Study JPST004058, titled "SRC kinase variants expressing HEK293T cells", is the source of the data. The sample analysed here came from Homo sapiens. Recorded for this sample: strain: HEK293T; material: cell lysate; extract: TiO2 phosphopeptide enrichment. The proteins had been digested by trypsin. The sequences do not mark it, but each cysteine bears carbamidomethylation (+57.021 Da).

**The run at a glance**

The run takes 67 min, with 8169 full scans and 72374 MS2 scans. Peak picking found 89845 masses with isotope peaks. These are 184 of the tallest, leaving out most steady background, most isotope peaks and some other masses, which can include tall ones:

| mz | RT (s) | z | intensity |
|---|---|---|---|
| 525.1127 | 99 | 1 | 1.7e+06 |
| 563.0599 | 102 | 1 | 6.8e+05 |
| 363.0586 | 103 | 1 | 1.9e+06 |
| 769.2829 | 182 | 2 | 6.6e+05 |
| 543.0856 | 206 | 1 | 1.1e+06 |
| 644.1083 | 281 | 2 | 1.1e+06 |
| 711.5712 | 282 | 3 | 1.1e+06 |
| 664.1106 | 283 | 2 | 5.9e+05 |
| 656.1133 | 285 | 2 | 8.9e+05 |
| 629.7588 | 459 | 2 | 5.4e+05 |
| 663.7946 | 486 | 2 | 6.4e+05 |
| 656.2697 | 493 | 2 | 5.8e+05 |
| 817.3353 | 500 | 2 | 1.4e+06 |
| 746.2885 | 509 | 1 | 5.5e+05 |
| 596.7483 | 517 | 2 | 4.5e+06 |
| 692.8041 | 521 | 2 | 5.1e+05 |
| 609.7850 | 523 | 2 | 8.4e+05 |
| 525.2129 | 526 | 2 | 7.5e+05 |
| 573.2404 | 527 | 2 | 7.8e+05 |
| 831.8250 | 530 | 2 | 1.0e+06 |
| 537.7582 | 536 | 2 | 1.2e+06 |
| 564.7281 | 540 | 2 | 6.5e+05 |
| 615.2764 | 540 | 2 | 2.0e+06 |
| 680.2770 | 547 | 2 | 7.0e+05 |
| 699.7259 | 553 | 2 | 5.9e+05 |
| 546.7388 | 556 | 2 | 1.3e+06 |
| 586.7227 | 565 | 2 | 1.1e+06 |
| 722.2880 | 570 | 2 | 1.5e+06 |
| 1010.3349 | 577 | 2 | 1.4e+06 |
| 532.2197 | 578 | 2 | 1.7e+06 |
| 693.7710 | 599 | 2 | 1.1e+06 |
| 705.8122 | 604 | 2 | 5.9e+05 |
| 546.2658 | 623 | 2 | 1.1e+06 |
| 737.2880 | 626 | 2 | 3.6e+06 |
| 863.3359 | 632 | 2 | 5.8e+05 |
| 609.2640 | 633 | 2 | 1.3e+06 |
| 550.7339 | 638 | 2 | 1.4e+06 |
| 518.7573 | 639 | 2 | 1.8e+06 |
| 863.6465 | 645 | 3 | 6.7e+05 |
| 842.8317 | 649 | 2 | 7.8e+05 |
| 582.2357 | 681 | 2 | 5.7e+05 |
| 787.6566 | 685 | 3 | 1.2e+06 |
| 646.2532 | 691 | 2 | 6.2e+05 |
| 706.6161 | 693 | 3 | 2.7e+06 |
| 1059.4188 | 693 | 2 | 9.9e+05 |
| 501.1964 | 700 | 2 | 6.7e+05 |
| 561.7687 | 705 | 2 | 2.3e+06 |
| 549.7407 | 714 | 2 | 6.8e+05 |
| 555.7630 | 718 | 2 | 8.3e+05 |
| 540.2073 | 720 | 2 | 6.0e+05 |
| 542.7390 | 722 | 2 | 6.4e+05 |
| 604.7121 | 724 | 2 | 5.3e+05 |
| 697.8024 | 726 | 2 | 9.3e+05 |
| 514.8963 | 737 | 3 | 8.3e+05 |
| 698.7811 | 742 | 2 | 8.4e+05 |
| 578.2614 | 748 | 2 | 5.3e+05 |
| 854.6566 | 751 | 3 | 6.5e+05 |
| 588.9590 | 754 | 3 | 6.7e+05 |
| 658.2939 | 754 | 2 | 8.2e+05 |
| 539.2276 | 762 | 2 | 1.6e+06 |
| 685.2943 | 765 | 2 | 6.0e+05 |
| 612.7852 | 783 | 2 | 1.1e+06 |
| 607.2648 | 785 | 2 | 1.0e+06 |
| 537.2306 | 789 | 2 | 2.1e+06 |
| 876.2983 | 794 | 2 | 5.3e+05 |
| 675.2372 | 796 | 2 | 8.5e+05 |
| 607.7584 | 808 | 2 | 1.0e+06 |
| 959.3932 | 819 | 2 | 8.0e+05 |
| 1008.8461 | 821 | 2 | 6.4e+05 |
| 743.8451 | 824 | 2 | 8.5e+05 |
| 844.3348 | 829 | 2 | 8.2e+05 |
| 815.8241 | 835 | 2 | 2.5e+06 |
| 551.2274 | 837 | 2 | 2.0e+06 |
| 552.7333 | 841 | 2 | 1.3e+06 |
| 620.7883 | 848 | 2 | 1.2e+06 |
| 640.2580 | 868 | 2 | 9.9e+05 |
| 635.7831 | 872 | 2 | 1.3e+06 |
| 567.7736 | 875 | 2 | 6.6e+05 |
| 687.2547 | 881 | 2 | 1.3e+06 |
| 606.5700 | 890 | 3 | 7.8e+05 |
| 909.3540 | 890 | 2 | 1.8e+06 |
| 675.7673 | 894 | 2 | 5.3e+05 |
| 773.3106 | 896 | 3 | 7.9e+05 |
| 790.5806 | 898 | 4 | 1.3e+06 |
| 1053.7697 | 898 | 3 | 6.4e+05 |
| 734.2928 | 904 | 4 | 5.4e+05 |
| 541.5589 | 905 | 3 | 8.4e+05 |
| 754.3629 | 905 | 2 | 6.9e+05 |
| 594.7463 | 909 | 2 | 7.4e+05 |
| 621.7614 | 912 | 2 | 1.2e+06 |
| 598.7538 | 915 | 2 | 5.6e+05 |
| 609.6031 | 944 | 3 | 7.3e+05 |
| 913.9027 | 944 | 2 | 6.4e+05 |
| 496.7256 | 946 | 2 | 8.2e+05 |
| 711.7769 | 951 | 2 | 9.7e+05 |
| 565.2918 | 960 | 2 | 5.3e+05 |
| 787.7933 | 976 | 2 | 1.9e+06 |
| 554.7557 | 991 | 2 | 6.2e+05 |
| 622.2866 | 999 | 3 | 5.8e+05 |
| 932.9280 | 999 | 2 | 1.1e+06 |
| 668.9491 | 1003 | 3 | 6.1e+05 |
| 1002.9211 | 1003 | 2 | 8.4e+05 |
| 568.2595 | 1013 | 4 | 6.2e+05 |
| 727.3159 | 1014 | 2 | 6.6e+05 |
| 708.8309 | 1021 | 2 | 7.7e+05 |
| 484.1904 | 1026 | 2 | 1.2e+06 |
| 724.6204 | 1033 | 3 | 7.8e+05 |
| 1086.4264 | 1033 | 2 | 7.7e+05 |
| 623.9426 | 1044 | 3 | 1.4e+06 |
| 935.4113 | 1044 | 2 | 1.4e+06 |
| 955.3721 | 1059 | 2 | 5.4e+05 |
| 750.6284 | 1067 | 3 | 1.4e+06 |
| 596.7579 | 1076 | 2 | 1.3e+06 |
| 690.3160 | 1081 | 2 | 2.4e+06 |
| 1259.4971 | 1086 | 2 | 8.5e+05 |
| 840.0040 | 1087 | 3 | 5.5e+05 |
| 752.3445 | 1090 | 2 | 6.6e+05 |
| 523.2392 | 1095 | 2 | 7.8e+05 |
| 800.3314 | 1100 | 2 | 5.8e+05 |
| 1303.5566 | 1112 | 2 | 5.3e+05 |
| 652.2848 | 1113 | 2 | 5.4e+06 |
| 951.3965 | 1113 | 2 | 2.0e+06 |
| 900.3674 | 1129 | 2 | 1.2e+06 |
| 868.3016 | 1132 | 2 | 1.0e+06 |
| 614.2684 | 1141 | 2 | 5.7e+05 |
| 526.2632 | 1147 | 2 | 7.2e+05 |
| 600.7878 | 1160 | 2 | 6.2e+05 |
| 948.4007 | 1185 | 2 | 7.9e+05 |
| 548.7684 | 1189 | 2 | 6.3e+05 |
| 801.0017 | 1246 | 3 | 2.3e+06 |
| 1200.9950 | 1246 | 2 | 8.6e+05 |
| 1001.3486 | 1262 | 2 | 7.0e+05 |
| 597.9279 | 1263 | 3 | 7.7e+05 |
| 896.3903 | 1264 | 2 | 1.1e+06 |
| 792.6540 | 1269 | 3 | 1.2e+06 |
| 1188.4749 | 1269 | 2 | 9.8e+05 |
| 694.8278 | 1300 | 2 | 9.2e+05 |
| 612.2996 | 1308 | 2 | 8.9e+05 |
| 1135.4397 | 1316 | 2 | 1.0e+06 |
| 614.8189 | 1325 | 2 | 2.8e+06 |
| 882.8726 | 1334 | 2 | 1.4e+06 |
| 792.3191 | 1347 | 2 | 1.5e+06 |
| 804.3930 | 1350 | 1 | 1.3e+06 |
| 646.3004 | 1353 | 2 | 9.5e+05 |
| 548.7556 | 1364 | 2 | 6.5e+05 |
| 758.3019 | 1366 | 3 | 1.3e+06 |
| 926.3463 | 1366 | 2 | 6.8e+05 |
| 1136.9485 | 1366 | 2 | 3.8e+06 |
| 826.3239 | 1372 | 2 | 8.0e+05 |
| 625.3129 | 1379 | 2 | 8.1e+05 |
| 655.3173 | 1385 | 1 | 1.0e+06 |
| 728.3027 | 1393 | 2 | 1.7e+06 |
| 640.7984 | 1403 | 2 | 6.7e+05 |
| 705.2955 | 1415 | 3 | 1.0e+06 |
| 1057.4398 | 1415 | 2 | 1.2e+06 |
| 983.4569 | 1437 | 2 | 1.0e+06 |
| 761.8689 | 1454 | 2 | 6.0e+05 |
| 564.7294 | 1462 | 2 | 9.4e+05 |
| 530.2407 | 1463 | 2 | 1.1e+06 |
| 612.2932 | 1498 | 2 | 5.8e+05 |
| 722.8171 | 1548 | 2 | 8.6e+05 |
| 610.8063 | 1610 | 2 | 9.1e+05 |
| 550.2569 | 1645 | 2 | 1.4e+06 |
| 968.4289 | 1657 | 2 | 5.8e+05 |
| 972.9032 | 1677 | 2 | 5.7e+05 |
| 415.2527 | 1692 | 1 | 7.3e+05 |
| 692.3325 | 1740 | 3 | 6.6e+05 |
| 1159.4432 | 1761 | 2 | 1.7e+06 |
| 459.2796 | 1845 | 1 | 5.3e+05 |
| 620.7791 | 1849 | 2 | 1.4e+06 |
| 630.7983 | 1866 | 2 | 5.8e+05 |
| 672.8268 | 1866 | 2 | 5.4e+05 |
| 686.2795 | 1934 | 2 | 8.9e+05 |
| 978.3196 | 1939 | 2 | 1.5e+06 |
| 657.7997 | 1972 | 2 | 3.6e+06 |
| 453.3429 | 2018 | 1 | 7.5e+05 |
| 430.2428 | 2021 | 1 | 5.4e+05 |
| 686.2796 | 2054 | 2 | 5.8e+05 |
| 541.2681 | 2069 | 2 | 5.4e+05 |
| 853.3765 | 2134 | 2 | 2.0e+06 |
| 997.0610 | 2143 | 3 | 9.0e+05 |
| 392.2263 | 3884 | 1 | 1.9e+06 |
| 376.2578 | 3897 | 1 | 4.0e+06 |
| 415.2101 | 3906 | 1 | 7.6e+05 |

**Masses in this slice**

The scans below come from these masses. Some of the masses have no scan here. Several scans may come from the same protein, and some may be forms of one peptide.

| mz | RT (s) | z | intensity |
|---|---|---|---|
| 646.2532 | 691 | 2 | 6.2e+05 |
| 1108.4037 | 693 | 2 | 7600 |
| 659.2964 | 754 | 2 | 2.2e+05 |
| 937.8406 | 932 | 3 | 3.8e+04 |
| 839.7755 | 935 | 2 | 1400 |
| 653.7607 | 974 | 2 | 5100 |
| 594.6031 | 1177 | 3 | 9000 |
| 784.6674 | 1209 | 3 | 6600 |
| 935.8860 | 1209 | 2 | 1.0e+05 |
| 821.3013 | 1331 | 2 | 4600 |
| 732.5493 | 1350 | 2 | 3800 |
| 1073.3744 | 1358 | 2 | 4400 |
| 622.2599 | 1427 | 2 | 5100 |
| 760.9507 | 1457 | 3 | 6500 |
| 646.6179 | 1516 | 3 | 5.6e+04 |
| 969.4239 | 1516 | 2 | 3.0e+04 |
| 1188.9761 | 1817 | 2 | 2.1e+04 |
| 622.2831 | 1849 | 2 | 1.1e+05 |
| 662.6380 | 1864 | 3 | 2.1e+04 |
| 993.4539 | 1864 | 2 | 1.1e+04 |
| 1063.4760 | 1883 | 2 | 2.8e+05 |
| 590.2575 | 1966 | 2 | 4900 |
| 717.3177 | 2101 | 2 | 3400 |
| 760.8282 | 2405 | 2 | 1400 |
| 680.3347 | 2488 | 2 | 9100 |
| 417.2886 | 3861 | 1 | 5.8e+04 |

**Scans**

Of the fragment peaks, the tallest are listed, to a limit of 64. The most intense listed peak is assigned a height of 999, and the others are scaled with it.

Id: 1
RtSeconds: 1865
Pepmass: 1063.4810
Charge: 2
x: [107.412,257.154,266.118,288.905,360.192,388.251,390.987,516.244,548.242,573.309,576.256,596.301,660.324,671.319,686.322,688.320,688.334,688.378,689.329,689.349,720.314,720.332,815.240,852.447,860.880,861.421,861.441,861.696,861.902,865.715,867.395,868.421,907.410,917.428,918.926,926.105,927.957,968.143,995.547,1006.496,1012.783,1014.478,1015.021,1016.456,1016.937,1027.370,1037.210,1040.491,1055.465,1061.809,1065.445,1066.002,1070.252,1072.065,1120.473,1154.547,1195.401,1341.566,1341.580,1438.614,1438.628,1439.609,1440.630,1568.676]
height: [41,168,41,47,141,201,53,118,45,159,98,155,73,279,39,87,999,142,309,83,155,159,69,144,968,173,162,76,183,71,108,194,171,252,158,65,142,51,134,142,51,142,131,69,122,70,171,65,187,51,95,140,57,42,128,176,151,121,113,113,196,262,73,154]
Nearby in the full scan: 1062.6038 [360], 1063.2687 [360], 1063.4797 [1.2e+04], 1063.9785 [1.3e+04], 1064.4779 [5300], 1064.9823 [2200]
Identified fragments: 573.309 y5, 867.395 y7, 1055.465 y9, 1154.547 y10, 1438.628 y12, 688.320 b7, 660.324 a7, 1014.478 precursor-98^2+
Shortlist: {"STSTPN(deam)VHM(ox)VSTT(ph)LPVDSR": "unlikely, 20%", "STSTPNVHM(ox)VSTT(ph)LPVDSR with an M+1 precursor": "unlikely, 10%"}
A deamidated peptide is hard to tell from a heavier isotope of the unmodified one.
From: RAF proto-oncogene serine/threonine-protein kinase (RAF1, P04049), if the peptide is right

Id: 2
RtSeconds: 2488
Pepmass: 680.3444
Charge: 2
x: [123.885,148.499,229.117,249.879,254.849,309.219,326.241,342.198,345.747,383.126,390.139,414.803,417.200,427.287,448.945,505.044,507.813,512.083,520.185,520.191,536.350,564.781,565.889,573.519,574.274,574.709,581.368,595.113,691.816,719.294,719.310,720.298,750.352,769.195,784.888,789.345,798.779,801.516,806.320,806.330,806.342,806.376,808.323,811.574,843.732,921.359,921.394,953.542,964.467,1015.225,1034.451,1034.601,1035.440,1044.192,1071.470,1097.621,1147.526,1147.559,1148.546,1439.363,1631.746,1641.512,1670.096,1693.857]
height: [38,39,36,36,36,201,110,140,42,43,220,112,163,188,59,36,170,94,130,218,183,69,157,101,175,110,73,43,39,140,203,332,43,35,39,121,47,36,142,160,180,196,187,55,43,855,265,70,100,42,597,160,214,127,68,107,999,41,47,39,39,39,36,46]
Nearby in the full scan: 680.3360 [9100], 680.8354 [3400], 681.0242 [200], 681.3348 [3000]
Identified fragments: 390.139 y2, 719.294 y5, 806.330 y6, 921.359 y7, 1034.451 y8, 1147.526 y9, 574.274 y9^2+, 326.241 b3, 536.350 b5-18, 417.200 internal-SSLE
Shortlist: {"IVLLDSSLEY(ph)K": "confident, 99%"}
From: T-complex protein 1 subunit gamma (CCT3, P49368)

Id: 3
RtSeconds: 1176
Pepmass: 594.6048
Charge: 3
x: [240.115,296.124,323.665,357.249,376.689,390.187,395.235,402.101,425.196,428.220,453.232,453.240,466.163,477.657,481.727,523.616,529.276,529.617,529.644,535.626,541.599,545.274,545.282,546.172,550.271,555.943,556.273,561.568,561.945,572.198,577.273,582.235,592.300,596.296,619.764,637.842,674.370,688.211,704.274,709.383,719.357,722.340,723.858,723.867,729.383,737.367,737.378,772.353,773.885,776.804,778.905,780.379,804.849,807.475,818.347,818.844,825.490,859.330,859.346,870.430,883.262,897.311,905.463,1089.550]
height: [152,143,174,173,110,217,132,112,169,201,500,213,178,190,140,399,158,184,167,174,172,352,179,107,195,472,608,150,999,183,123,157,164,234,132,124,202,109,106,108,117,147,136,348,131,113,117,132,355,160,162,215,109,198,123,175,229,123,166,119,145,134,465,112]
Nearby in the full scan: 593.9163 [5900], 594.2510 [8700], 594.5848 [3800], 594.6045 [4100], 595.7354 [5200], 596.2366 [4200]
Identified fragments: 357.249 y3, 737.367 y6, 905.463 y8, 453.232 y8^2+, 1089.550 y10, 545.274 y10^2+, 772.353 y14^2+, 818.347 b15^2+, 719.357 y6-18, 807.475 y8-98, 619.764 y11-18^2+, 773.885 y15-98^2+, 859.330 b8-18, 390.187 b8-98^2+, 704.274 b13-18^2+, 561.945 precursor-98^3+, 818.844 b15^2+ M+1
Shortlist: {"HTTSVS(ph)PSPAGRS(ph)PLK": "likely, 70%", "HTTS(ph)VSPSPAGRS(ph)PLK": "unlikely, 10%"}
The fragments leave the site open.
From: Dedicator of cytokinesis protein 4 (DOCK4, Q8N1I0)

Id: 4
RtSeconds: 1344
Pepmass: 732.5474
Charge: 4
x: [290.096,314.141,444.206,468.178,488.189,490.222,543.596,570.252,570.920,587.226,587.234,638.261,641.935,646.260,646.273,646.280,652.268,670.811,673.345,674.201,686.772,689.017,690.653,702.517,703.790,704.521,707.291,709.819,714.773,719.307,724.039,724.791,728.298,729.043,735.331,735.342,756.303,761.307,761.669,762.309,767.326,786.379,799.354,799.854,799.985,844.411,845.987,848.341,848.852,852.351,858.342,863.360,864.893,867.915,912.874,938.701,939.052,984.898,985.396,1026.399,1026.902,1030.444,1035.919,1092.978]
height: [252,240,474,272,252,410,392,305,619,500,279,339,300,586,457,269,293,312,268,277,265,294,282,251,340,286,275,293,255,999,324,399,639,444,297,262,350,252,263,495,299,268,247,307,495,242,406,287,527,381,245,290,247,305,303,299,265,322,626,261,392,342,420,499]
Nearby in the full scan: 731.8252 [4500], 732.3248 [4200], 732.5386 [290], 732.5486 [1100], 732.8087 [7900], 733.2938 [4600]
Identified fragments: 719.307 y12^2+, 848.341 y14^2+, 912.874 y15^2+, 984.898 y17^2+, 761.307 y20^3+, 938.701 y25^3+, 444.206 b4, 646.273 b6, 858.342 b8, 638.261 y10-18^2+, 799.354 y14-98^2+, 1026.399 y18-18^2+, 1026.902 y18-17^2+, 1030.444 b20-98^2+, 728.298 precursor-17^4+, 290.096 internal-DSS, 587.234 internal-PDTGSE, 799.854 y14-98^2+ M+1, 985.396 y17^2+ M+1
Shortlist: {"LQDSSDPDTGSEEEGSSRLS(ph)PPHS(ph)PR": "possible, 55%", "LQDSSDPDTGSEEEGSS(ph)RLSPPHS(ph)PR": "unlikely, 10%", "LQDSSDPDTGSEEEGS(ph)SRLSPPHS(ph)PR": "unlikely, 10%", "LQDSSDPDTGSEEEGSS(ph)RLS(ph)PPHSPR": "unlikely, 5%"}
The fragments leave the site open.
From: Rho guanine nucleotide exchange factor 2 (ARHGEF2, Q92974), if the peptide is right

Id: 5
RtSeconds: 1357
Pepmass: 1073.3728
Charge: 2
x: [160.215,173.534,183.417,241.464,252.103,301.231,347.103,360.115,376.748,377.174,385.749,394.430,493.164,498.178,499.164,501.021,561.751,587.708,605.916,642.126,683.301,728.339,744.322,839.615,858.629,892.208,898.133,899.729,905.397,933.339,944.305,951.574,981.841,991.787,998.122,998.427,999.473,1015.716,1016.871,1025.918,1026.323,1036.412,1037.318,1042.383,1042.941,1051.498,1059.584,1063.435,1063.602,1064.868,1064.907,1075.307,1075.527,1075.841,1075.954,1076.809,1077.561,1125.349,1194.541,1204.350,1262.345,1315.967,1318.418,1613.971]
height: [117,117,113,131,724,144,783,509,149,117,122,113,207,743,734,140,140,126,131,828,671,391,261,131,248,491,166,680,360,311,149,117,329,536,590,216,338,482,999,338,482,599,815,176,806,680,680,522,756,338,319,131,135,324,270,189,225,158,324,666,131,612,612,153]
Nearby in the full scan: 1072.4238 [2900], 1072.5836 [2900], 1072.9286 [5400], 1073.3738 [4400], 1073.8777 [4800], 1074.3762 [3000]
Identified fragments: none
Shortlist: unknown

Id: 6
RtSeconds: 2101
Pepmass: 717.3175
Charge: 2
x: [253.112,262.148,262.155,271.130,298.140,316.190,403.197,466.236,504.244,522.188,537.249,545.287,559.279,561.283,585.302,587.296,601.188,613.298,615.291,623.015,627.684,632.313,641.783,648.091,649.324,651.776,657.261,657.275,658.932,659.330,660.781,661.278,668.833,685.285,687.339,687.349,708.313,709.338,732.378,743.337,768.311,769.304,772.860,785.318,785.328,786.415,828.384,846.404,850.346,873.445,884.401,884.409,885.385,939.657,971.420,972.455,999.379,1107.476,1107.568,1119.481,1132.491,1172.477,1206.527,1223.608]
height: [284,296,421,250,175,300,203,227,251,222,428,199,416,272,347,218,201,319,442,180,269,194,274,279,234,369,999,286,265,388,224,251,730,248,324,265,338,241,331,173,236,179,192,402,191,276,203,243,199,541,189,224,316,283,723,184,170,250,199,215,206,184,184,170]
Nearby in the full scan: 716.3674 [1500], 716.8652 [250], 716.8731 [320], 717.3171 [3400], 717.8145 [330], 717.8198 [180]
Identified fragments: 262.148 y2, 657.261 y5, 785.318 y6, 884.401 y7, 971.420 y8, 660.781 y11^2+, 649.324 b6, 1172.477 b10, 559.279 y5-98, 687.339 y6-98, 786.415 y7-98, 873.445 y8-98, 651.776 y11-18^2+, 298.140 b3-18, 846.404 b8-98, 708.313 precursor-18^2+, 661.278 y11^2+ M+1
Shortlist: {"IDSFSVQS(ph)LDSR": "possible, 55%", "IDSFSVQSLDS(ph)R": "possible, 45%"}
The fragments leave the site open.
From: TATA element modulatory factor (TMF1, P82094)

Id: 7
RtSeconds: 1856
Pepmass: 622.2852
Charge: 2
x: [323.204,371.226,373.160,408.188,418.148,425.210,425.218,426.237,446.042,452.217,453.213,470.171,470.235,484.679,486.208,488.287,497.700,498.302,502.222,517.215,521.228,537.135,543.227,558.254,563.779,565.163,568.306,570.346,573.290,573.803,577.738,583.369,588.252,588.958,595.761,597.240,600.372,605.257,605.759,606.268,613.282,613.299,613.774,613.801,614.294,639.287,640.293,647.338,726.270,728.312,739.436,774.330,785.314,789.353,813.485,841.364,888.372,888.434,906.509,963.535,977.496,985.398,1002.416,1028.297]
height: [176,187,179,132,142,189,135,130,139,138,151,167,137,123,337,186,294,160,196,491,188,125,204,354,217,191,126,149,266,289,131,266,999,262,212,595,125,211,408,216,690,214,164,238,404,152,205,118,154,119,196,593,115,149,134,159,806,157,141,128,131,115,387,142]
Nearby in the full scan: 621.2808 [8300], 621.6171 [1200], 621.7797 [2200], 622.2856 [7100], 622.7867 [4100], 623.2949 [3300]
Identified fragments: 418.148 y2, 517.215 y3, 588.252 y4, 774.330 y5, 888.372 y6, 1002.416 y7, 558.254 y8^2+, 470.235 b4, 985.398 y7-17, 453.213 b4-17, 639.287 b5-17, 573.290 precursor-98^2+, 613.282 precursor-18^2+, 613.774 precursor-17^2+, 486.208 internal-NNWA
Shortlist: {"QLNNWAVY(ph)R": "confident, 99%"}
From: Structural maintenance of chromosomes flexible hinge domain-containing protein 1 (SMCHD1, A6NHR9)

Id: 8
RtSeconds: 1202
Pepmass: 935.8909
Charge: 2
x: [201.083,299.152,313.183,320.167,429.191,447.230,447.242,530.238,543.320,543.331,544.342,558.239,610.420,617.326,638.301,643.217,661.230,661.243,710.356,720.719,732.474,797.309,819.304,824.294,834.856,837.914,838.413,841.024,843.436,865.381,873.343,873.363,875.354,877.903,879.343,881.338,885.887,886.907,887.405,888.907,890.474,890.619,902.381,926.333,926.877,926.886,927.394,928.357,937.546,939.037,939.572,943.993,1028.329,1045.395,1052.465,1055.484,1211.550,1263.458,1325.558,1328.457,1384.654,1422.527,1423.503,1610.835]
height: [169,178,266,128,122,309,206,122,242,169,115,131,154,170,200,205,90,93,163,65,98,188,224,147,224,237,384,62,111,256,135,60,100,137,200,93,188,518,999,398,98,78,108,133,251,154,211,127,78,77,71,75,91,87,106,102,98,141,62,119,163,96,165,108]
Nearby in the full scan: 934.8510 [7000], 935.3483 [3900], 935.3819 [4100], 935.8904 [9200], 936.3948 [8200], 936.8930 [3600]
Identified fragments: 543.320 y5, 1052.465 y10, 661.230 b5, 819.304 b7, 1328.457 b12, 643.217 b5-18, 886.907 precursor-98^2+, 926.886 precursor-18^2+, 927.394 precursor-17^2+, 887.405 precursor-98^2+ M+1
Shortlist: {"RY(ph)SSSGTPSSAS(ph)PALSR": "unlikely, 20%", "RY(ph)SSSGTPSS(ph)ASPALSR": "unlikely, 15%", "RY(ph)SSSGTPS(ph)SASPALSR": "unlikely, 10%"}
The fragments leave the site open.
From: Nuclear factor of activated T-cells, cytoplasmic 4 (NFATC4, Q14934), if the peptide is right

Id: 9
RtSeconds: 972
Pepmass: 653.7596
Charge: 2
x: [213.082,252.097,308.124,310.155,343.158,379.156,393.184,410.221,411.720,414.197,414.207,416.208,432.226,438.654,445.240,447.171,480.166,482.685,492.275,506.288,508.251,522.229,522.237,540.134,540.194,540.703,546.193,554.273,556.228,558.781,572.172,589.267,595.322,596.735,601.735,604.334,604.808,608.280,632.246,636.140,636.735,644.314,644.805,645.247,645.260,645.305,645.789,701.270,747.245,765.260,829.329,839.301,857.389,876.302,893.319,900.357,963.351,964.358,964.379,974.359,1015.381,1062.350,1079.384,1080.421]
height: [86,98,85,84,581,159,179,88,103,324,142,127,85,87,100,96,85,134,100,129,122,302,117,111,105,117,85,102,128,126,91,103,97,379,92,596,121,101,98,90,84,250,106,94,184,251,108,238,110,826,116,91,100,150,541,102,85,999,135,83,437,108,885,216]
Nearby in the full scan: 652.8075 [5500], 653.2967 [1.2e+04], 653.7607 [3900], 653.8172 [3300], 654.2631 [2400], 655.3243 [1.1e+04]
Identified fragments: 393.184 y3, 522.237 y4, 765.260 y5, 893.319 y6, 447.171 y6^2+, 964.358 y7, 482.685 y7^2+, 1079.384 y8, 540.194 y8^2+, 596.735 y9^2+, 343.158 b3, 414.197 b4, 747.245 y5-18, 876.302 y6-17, 438.654 y6-17^2+, 900.357 y7-64, 1015.381 y8-64, 1062.350 y8-17, 645.247 precursor-17^2+, 572.172 internal-AQY(ph)E
Shortlist: {"NLDAQY(ph)EM(ox)AR": "confident, 99%"}
From: Arginine/serine-rich coiled-coil protein 2 (RSRC2, Q7L4I2)

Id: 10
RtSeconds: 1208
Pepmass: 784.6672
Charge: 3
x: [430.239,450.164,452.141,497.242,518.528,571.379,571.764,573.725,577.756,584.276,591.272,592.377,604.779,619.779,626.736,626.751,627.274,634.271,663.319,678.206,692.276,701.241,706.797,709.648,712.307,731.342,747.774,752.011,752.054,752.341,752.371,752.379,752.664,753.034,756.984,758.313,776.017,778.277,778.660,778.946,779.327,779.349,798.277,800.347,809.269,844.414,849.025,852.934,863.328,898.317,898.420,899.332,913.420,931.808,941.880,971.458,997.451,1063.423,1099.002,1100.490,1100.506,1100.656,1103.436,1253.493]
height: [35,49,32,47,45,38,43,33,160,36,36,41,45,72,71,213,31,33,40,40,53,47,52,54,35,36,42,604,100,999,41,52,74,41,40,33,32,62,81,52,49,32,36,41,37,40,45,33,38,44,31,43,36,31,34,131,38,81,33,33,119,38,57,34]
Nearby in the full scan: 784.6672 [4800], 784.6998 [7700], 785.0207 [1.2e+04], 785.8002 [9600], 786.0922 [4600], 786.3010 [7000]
Identified fragments: 898.317 y8, 626.751 y11^2+, 971.458 b9, 1100.506 b10, 663.319 b12^2+, 1103.436 b20^2+, 800.347 y8-98, 577.756 y11-98^2+, 706.797 y13-98^2+, 712.307 b7-17, 752.011 precursor-98^3+, 778.660 precursor-18^3+, 752.341 precursor-98^3+ M+1
Shortlist: {"ARPMEGSLEEPQETSHS(ph)GSDK": "unlikely, 30%", "ARPMEGSLEEPQETS(ph)HSGSDK": "unlikely, 25%", "ARPMEGSLEEPQETSHSGS(ph)DK": "unlikely, 20%", "ARPMEGSLEEPQET(ph)SHSGSDK": "unlikely, 10%"}
The fragments leave the site open.
From: Regulator of nonsense transcripts 3A (UPF3A, Q9H1J1)

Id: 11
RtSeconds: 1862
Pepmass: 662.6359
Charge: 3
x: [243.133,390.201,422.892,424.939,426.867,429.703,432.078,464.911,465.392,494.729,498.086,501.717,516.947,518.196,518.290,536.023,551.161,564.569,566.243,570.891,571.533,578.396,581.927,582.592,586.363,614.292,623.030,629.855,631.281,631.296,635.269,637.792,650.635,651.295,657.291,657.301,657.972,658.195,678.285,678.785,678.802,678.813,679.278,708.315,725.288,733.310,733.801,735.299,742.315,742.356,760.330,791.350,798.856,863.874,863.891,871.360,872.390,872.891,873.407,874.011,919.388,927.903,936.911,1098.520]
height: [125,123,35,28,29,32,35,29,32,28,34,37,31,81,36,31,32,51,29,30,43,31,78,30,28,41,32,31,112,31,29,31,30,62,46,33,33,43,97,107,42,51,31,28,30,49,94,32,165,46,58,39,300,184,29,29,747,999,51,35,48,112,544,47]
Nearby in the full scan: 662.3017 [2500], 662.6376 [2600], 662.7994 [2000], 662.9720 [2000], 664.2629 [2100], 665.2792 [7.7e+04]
Identified fragments: 518.196 y3, 631.281 y4, 760.330 y5, 501.717 y7^2+, 566.243 y8^2+, 678.285 y10^2+, 742.315 y11^2+, 798.856 y12^2+, 872.390 y13^2+, 581.927 y13^3+, 936.911 y14^2+, 243.133 b2, 390.201 b3, 1098.520 b9, 871.360 y6-17, 733.310 y11-18^2+, 733.801 y11-17^2+, 863.874 y13-17^2+, 927.903 y14-18^2+, 678.785 y10^2+ M+1, 872.891 y13^2+ M+1
Shortlist: {"IEFLQSHENQEIY(ph)QK": "confident, 99%"}
From: Importin subunit alpha-7 (KPNA6, O60684) (or a close relative)

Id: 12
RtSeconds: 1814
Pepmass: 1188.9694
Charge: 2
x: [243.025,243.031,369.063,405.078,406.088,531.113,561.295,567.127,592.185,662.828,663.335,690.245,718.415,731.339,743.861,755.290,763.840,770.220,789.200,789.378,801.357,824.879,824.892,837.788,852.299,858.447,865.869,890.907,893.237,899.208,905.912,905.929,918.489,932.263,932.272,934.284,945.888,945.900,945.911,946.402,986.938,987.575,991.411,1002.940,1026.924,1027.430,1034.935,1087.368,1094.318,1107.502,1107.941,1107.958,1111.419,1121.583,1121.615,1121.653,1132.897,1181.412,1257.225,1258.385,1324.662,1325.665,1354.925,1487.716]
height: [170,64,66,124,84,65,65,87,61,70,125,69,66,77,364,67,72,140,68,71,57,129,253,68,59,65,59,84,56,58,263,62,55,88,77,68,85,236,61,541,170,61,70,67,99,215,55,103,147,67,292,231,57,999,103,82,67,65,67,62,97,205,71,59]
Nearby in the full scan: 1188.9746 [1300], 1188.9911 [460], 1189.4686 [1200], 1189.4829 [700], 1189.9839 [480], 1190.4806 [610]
Identified fragments: none
Shortlist: none found

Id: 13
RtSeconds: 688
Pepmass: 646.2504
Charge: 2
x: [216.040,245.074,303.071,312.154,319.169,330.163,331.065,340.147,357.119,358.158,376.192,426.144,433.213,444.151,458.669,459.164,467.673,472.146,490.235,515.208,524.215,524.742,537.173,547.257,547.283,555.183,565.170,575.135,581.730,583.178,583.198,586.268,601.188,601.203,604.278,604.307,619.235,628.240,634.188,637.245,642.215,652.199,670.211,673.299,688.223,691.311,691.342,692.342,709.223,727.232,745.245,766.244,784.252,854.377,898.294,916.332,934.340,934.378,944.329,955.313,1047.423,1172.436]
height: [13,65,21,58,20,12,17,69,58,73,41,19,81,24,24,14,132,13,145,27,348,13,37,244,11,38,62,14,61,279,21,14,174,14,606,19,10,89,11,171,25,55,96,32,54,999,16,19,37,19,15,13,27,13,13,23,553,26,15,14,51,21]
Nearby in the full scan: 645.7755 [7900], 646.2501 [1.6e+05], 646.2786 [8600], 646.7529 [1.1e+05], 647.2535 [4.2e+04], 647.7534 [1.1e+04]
Identified fragments: 319.169 y3, 376.192 y4, 433.213 y5, 490.235 y6, 547.257 y7, 604.278 y8, 691.311 y9, 934.340 y10, 467.673 y10^2+, 1047.423 y11, 524.215 y11^2+, 581.730 y12^2+, 245.074 b2, 358.158 b3, 601.188 b4, 688.223 b5, 745.245 b6, 586.268 y8-18, 673.299 y9-18, 916.332 y10-18, 458.669 y10-18^2+, 459.164 y10-17^2+, 515.208 y11-18^2+, 340.147 b3-18, 583.178 b4-18, 670.211 b5-18, 727.232 b6-18, 784.252 b7-18, 898.294 b9-18, 955.313 b10-18, 330.163 a3, 637.245 precursor-18^2+, 303.071 internal-Y(ph)S-28, 331.065 internal-Y(ph)S, 357.119 internal-IY(ph), 426.144 internal-IY(ph)S-18, 444.151 internal-IY(ph)S, 472.146 internal-DIY(ph), 216.040 imm(Y(ph))
Shortlist: {"EDIY(ph)SGGGGGGSR": "confident, 99%"}
From: Heterogeneous nuclear ribonucleoprotein A0 (HNRNPA0, Q13151)

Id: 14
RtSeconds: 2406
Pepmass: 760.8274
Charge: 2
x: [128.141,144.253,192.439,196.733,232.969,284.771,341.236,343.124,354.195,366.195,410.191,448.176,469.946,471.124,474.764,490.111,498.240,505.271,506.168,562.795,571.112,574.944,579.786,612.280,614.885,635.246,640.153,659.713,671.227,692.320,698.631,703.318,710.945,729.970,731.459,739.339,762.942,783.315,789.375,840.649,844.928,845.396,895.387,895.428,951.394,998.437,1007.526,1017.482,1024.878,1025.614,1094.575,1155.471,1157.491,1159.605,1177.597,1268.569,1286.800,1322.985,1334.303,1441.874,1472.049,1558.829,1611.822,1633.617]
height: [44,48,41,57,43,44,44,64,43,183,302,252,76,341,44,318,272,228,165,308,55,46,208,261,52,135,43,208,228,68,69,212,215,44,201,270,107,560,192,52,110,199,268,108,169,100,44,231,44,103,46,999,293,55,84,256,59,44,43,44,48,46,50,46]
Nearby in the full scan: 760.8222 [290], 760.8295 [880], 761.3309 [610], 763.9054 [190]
Identified fragments: 635.246 y5, 895.387 y7, 1155.471 y9, 1268.569 y10, 703.318 y11^2+, 739.339 b6
Shortlist: {"DHIMEIFSTY(ph)GK": "confident, 98%"}
From: RNA-binding protein with serine-rich domain 1 (RNPS1, Q15287)

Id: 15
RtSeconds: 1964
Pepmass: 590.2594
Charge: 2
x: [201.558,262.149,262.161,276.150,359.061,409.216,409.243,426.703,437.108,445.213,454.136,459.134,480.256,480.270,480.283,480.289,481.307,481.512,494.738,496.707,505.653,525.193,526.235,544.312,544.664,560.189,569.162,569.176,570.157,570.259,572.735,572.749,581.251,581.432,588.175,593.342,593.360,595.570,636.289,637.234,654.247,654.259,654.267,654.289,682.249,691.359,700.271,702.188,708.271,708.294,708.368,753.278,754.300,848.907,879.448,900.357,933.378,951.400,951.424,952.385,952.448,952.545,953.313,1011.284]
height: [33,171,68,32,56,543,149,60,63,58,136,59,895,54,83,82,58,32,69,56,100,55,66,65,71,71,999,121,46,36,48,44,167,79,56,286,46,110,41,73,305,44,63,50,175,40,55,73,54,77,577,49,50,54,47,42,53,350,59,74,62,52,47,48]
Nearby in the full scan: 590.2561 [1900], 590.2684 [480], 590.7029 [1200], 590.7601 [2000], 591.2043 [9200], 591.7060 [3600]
Identified fragments: 262.149 y2, 409.216 y3, 480.256 y4, 593.342 y5, 708.368 y6, 951.400 y7, 933.378 y7-18, 454.136 b3-18, 569.162 b4-18, 682.249 b5-18, 753.278 b6-18, 900.357 b7-18, 581.251 precursor-18^2+, 359.061 internal-Y(ph)D
Shortlist: {"EVY(ph)DIAFSR": "confident, 99%"}
From: DDB1- and CUL4-associated factor 7 (DCAF7, P61962)

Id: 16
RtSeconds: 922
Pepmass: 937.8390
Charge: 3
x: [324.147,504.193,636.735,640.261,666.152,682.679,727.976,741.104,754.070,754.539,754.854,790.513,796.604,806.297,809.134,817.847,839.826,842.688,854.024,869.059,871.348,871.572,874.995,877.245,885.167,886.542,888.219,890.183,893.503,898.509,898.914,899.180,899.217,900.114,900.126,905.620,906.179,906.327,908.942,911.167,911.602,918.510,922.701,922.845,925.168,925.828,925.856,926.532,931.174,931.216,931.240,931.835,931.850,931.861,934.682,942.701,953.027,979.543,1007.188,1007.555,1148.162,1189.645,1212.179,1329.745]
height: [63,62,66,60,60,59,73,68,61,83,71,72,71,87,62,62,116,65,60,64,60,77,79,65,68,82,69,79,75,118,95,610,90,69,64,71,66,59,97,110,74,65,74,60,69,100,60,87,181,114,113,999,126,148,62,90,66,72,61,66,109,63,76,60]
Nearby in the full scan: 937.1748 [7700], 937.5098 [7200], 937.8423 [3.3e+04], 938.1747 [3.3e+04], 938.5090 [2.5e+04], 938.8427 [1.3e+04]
Identified fragments: 953.027 b18^2+, 931.835 precursor-18^3+
Shortlist: {"LSAQIQEHRSLLDGSGLVGYAQEVLK": "possible, 45%"}
From: Tripartite motif-containing protein 46 (TRIM46, Q7Z4K8), if the peptide is right

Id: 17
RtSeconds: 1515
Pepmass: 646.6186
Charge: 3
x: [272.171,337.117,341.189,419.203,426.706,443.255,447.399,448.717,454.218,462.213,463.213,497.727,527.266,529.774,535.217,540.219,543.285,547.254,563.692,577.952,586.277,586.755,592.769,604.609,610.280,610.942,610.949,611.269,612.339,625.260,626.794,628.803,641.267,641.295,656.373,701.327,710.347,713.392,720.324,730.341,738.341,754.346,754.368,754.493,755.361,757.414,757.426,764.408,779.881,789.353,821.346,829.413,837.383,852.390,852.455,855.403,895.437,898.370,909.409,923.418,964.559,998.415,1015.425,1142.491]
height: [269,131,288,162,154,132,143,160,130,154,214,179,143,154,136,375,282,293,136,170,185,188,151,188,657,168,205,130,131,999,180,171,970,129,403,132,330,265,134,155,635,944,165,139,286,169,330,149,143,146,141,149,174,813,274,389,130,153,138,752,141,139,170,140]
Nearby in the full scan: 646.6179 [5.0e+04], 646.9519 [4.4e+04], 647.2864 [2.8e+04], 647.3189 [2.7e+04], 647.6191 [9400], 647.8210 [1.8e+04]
Identified fragments: 272.171 y2, 540.219 y4, 641.267 y5, 754.346 y6, 855.403 y7, 1015.425 y8, 898.370 y15^2+, 625.260 b6, 738.341 b7, 852.390 b8, 923.418 b9, 462.213 b9^2+, 341.189 y3-98, 543.285 y5-98, 656.373 y6-98, 757.426 y7-98, 837.383 y7-18, 419.203 y7-18^2+, 998.415 y8-17, 535.217 y9-17^2+, 730.341 y13-98^2+, 821.346 y14-17^2+, 720.324 b7-18, 710.347 a7
Shortlist: {"AAHTEDINACTLTTS(ph)PR": "probable, 95%"}
From: RAF proto-oncogene serine/threonine-protein kinase (RAF1, P04049)

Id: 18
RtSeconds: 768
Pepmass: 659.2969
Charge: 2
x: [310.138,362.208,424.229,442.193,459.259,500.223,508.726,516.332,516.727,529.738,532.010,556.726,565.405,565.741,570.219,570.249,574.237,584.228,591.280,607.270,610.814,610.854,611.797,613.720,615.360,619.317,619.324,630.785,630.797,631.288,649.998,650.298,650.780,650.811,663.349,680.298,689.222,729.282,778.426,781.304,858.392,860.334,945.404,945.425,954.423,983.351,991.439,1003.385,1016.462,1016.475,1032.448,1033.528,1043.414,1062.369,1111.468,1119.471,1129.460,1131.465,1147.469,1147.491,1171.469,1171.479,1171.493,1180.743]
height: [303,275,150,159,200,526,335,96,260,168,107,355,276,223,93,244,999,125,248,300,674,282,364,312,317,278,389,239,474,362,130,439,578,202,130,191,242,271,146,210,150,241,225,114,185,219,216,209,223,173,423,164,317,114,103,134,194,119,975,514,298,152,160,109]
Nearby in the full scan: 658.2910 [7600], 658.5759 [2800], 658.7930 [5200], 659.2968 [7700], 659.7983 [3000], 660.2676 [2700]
Identified fragments: 362.208 y3, 459.259 y4, 615.360 y5, 858.392 y6, 945.425 y7, 1032.448 y8, 516.727 y8^2+, 1147.469 y9, 574.237 y9^2+, 630.785 y10^2+, 1043.414 b9, 1171.479 b10, 1129.460 y9-18, 442.193 b5-18, 650.298 precursor-18^2+, 650.780 precursor-17^2+, 631.288 y10^2+ M+1
Shortlist: {"GIDSSY(ph)RPSQK": "confident, 99%"}
From: Integrator complex subunit 12 (INTS12, Q96CB8)

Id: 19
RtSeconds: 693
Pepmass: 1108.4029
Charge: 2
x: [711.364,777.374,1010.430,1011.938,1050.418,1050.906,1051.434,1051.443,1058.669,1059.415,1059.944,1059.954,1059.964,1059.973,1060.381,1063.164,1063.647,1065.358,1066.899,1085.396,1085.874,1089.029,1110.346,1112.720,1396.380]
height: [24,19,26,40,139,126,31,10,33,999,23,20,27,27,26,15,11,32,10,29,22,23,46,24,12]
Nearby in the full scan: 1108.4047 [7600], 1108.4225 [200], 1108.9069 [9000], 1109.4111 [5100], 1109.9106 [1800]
Identified fragments: none
Shortlist: unidentified

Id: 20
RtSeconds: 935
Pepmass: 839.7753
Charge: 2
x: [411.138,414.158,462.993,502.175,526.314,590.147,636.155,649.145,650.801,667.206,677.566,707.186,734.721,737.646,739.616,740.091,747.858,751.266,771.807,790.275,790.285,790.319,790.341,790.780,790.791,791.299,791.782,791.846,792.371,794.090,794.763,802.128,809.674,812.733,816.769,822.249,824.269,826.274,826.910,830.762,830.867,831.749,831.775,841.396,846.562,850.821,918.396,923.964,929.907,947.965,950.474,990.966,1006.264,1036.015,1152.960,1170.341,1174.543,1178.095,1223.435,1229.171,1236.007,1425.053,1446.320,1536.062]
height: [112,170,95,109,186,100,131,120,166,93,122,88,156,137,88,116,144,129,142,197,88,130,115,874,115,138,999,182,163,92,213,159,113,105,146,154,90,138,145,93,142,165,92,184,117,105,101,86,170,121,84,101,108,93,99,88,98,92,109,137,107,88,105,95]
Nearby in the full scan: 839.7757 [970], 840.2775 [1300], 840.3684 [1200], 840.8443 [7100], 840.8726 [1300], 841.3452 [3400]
Identified fragments: none
Shortlist: no confident match

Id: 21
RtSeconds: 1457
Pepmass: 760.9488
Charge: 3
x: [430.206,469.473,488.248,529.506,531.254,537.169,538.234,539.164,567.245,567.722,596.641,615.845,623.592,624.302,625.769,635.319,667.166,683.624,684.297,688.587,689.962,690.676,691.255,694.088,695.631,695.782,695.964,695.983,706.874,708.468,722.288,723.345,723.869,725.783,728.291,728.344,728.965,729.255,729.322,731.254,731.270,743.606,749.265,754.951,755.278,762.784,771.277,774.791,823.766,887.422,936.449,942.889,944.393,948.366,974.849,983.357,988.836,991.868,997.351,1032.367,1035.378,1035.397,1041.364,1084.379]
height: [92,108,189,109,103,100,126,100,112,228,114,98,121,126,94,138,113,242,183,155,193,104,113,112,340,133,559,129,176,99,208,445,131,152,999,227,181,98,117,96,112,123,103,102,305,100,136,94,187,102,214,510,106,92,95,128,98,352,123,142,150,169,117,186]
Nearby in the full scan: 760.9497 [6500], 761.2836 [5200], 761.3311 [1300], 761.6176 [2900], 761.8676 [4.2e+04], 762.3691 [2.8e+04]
Identified fragments: 488.248 y4, 635.319 y5, 1032.367 y8, 997.351 y16^2+, 1084.379 y18^2+, 823.766 b14^2+, 948.366 y16-98^2+, 988.836 y16-17^2+, 991.868 y17-98^2+, 1035.397 y18-98^2+, 731.270 b13-18^2+, 774.791 b14-98^2+, 728.291 precursor-98^3+, 754.951 precursor-18^3+, 755.278 precursor-17^3+
Shortlist: {"LSSSDRY(ph)SDASDDS(ph)FSEPR": "unlikely, 30%", "LSSSDRYS(ph)DASDDS(ph)FSEPR": "unlikely, 10%", "LSSSDRY(ph)SDAS(ph)DDSFSEPR": "unlikely, 10%", "LSSSDRY(ph)S(ph)DASDDSFSEPR": "unlikely, 10%"}
The fragments leave the site open.
From: CTP synthase 2 (CTPS2, Q9NRF8), if the peptide is right

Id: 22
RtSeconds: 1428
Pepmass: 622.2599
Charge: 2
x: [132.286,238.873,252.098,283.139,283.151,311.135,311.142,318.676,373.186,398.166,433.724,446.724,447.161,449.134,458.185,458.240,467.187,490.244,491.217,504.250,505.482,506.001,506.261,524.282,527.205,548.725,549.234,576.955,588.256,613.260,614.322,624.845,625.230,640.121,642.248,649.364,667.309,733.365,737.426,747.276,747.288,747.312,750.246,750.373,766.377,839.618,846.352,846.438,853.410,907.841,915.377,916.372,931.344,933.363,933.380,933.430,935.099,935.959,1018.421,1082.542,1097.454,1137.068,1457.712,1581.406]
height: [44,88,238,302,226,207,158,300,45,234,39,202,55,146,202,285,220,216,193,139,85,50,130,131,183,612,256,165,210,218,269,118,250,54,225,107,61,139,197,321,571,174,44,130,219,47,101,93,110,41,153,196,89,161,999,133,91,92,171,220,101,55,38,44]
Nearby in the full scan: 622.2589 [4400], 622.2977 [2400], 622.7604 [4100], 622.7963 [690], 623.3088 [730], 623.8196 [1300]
Identified fragments: 504.250 y5, 747.288 y6, 846.352 y7, 933.380 y8, 467.187 y8^2+, 548.725 y9^2+, 311.142 b2, 398.166 b3, 915.377 y8-18, 916.372 y8-17, 458.185 y8-18^2+, 283.139 a2, 613.260 precursor-18^2+
Shortlist: {"FYSVY(ph)GSGQR": "confident, 98%"}
From: Small ribosomal subunit protein mS23 (MRPS23, Q9Y3D9)

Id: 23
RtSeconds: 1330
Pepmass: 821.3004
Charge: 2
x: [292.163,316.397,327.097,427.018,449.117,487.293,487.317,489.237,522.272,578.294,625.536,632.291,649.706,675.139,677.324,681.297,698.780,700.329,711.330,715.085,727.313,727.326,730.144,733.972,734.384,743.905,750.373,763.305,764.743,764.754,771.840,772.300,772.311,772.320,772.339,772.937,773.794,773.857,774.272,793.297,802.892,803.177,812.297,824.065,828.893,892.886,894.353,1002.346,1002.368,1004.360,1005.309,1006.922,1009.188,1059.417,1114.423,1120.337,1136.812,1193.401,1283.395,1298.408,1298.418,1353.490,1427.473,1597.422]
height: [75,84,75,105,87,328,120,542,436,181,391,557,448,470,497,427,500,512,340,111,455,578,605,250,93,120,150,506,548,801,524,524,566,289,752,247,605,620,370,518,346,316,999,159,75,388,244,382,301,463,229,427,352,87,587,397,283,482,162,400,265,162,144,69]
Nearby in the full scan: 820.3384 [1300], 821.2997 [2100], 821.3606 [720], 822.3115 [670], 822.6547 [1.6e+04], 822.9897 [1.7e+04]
Identified fragments: 522.272 y4, 1298.418 y10, 649.706 y10^2+, 1427.473 y11, 764.754 y12^2+, 1005.309 b8, 1120.337 b9, 772.311 precursor-98^2+, 812.297 precursor-18^2+
Shortlist: {"LTESCCS(ph)SDAFER": "possible, 45%", "LTESCCSS(ph)DAFER": "unlikely, 35%", "LTES(ph)CCSSDAFER": "unlikely, 10%"}
The fragments leave the site open.
From: TATA element modulatory factor (TMF1, P82094)

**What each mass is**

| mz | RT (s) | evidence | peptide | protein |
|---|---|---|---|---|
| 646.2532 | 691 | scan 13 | EDIY(ph)SGGGGGGSR | HNRNPA0 |
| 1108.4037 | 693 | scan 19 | unassigned | - |
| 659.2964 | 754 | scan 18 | GIDSSY(ph)RPSQK | INTS12 |
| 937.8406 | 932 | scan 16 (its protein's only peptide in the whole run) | LSAQIQEHRSLLDGSGLVGYAQEVLK (only a guess) | TRIM46, if the peptide is right (rests on one peptide) |
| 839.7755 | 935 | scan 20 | unassigned | - |
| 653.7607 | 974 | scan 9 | NLDAQY(ph)EM(ox)AR | RSRC2 |
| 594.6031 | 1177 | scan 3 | HTTSVS(ph)PSPAGRS(ph)PLK (site uncertain) | DOCK4 |
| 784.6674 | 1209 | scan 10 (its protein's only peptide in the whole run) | ARPMEGSLEEPQETSHS(ph)GSDK (site uncertain) | UPF3A (rests on one peptide) |
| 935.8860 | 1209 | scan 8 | RY(ph)SSSGTPSSAS(ph)PALSR (only a guess) | NFATC4, if the peptide is right |
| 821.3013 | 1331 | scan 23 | LTESCCS(ph)SDAFER (site uncertain) | TMF1 |
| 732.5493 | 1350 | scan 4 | LQDSSDPDTGSEEEGSSRLS(ph)PPHS(ph)PR (uncertain) | ARHGEF2, if the peptide is right |
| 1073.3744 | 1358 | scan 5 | unassigned | - |
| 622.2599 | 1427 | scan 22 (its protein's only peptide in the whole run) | FYSVY(ph)GSGQR | MRPS23 (rests on one peptide) |
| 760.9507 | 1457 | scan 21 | LSSSDRY(ph)SDASDDS(ph)FSEPR (only a guess) | CTPS2, if the peptide is right |
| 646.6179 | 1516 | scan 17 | AAHTEDINACTLTTS(ph)PR | RAF1 |
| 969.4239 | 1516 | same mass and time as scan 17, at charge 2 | AAHTEDINACTLTTS(ph)PR | RAF1 |
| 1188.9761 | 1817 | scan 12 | unassigned | - |
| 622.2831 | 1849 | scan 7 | QLNNWAVY(ph)R | SMCHD1 |
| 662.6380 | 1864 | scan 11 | IEFLQSHENQEIY(ph)QK | KPNA6 (or a close relative) |
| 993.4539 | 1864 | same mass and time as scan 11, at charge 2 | IEFLQSHENQEIY(ph)QK | KPNA6 (or a close relative) |
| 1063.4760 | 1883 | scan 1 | STSTPN(deam)VHM(ox)VSTT(ph)LPVDSR (only a guess) | RAF1, if the peptide is right |
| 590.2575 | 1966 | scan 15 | EVY(ph)DIAFSR | DCAF7 |
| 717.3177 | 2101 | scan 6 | IDSFSVQS(ph)LDSR (site uncertain) | TMF1 |
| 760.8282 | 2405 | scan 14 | DHIMEIFSTY(ph)GK | RNPS1 |
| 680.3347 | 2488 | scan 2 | IVLLDSSLEY(ph)K | CCT3 |
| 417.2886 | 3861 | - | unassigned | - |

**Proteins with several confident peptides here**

- Scans 6 and 23: 2 peptides of TATA element modulatory factor (TMF1, P82094). These scans cover residues 313-337 of its 1093 residues.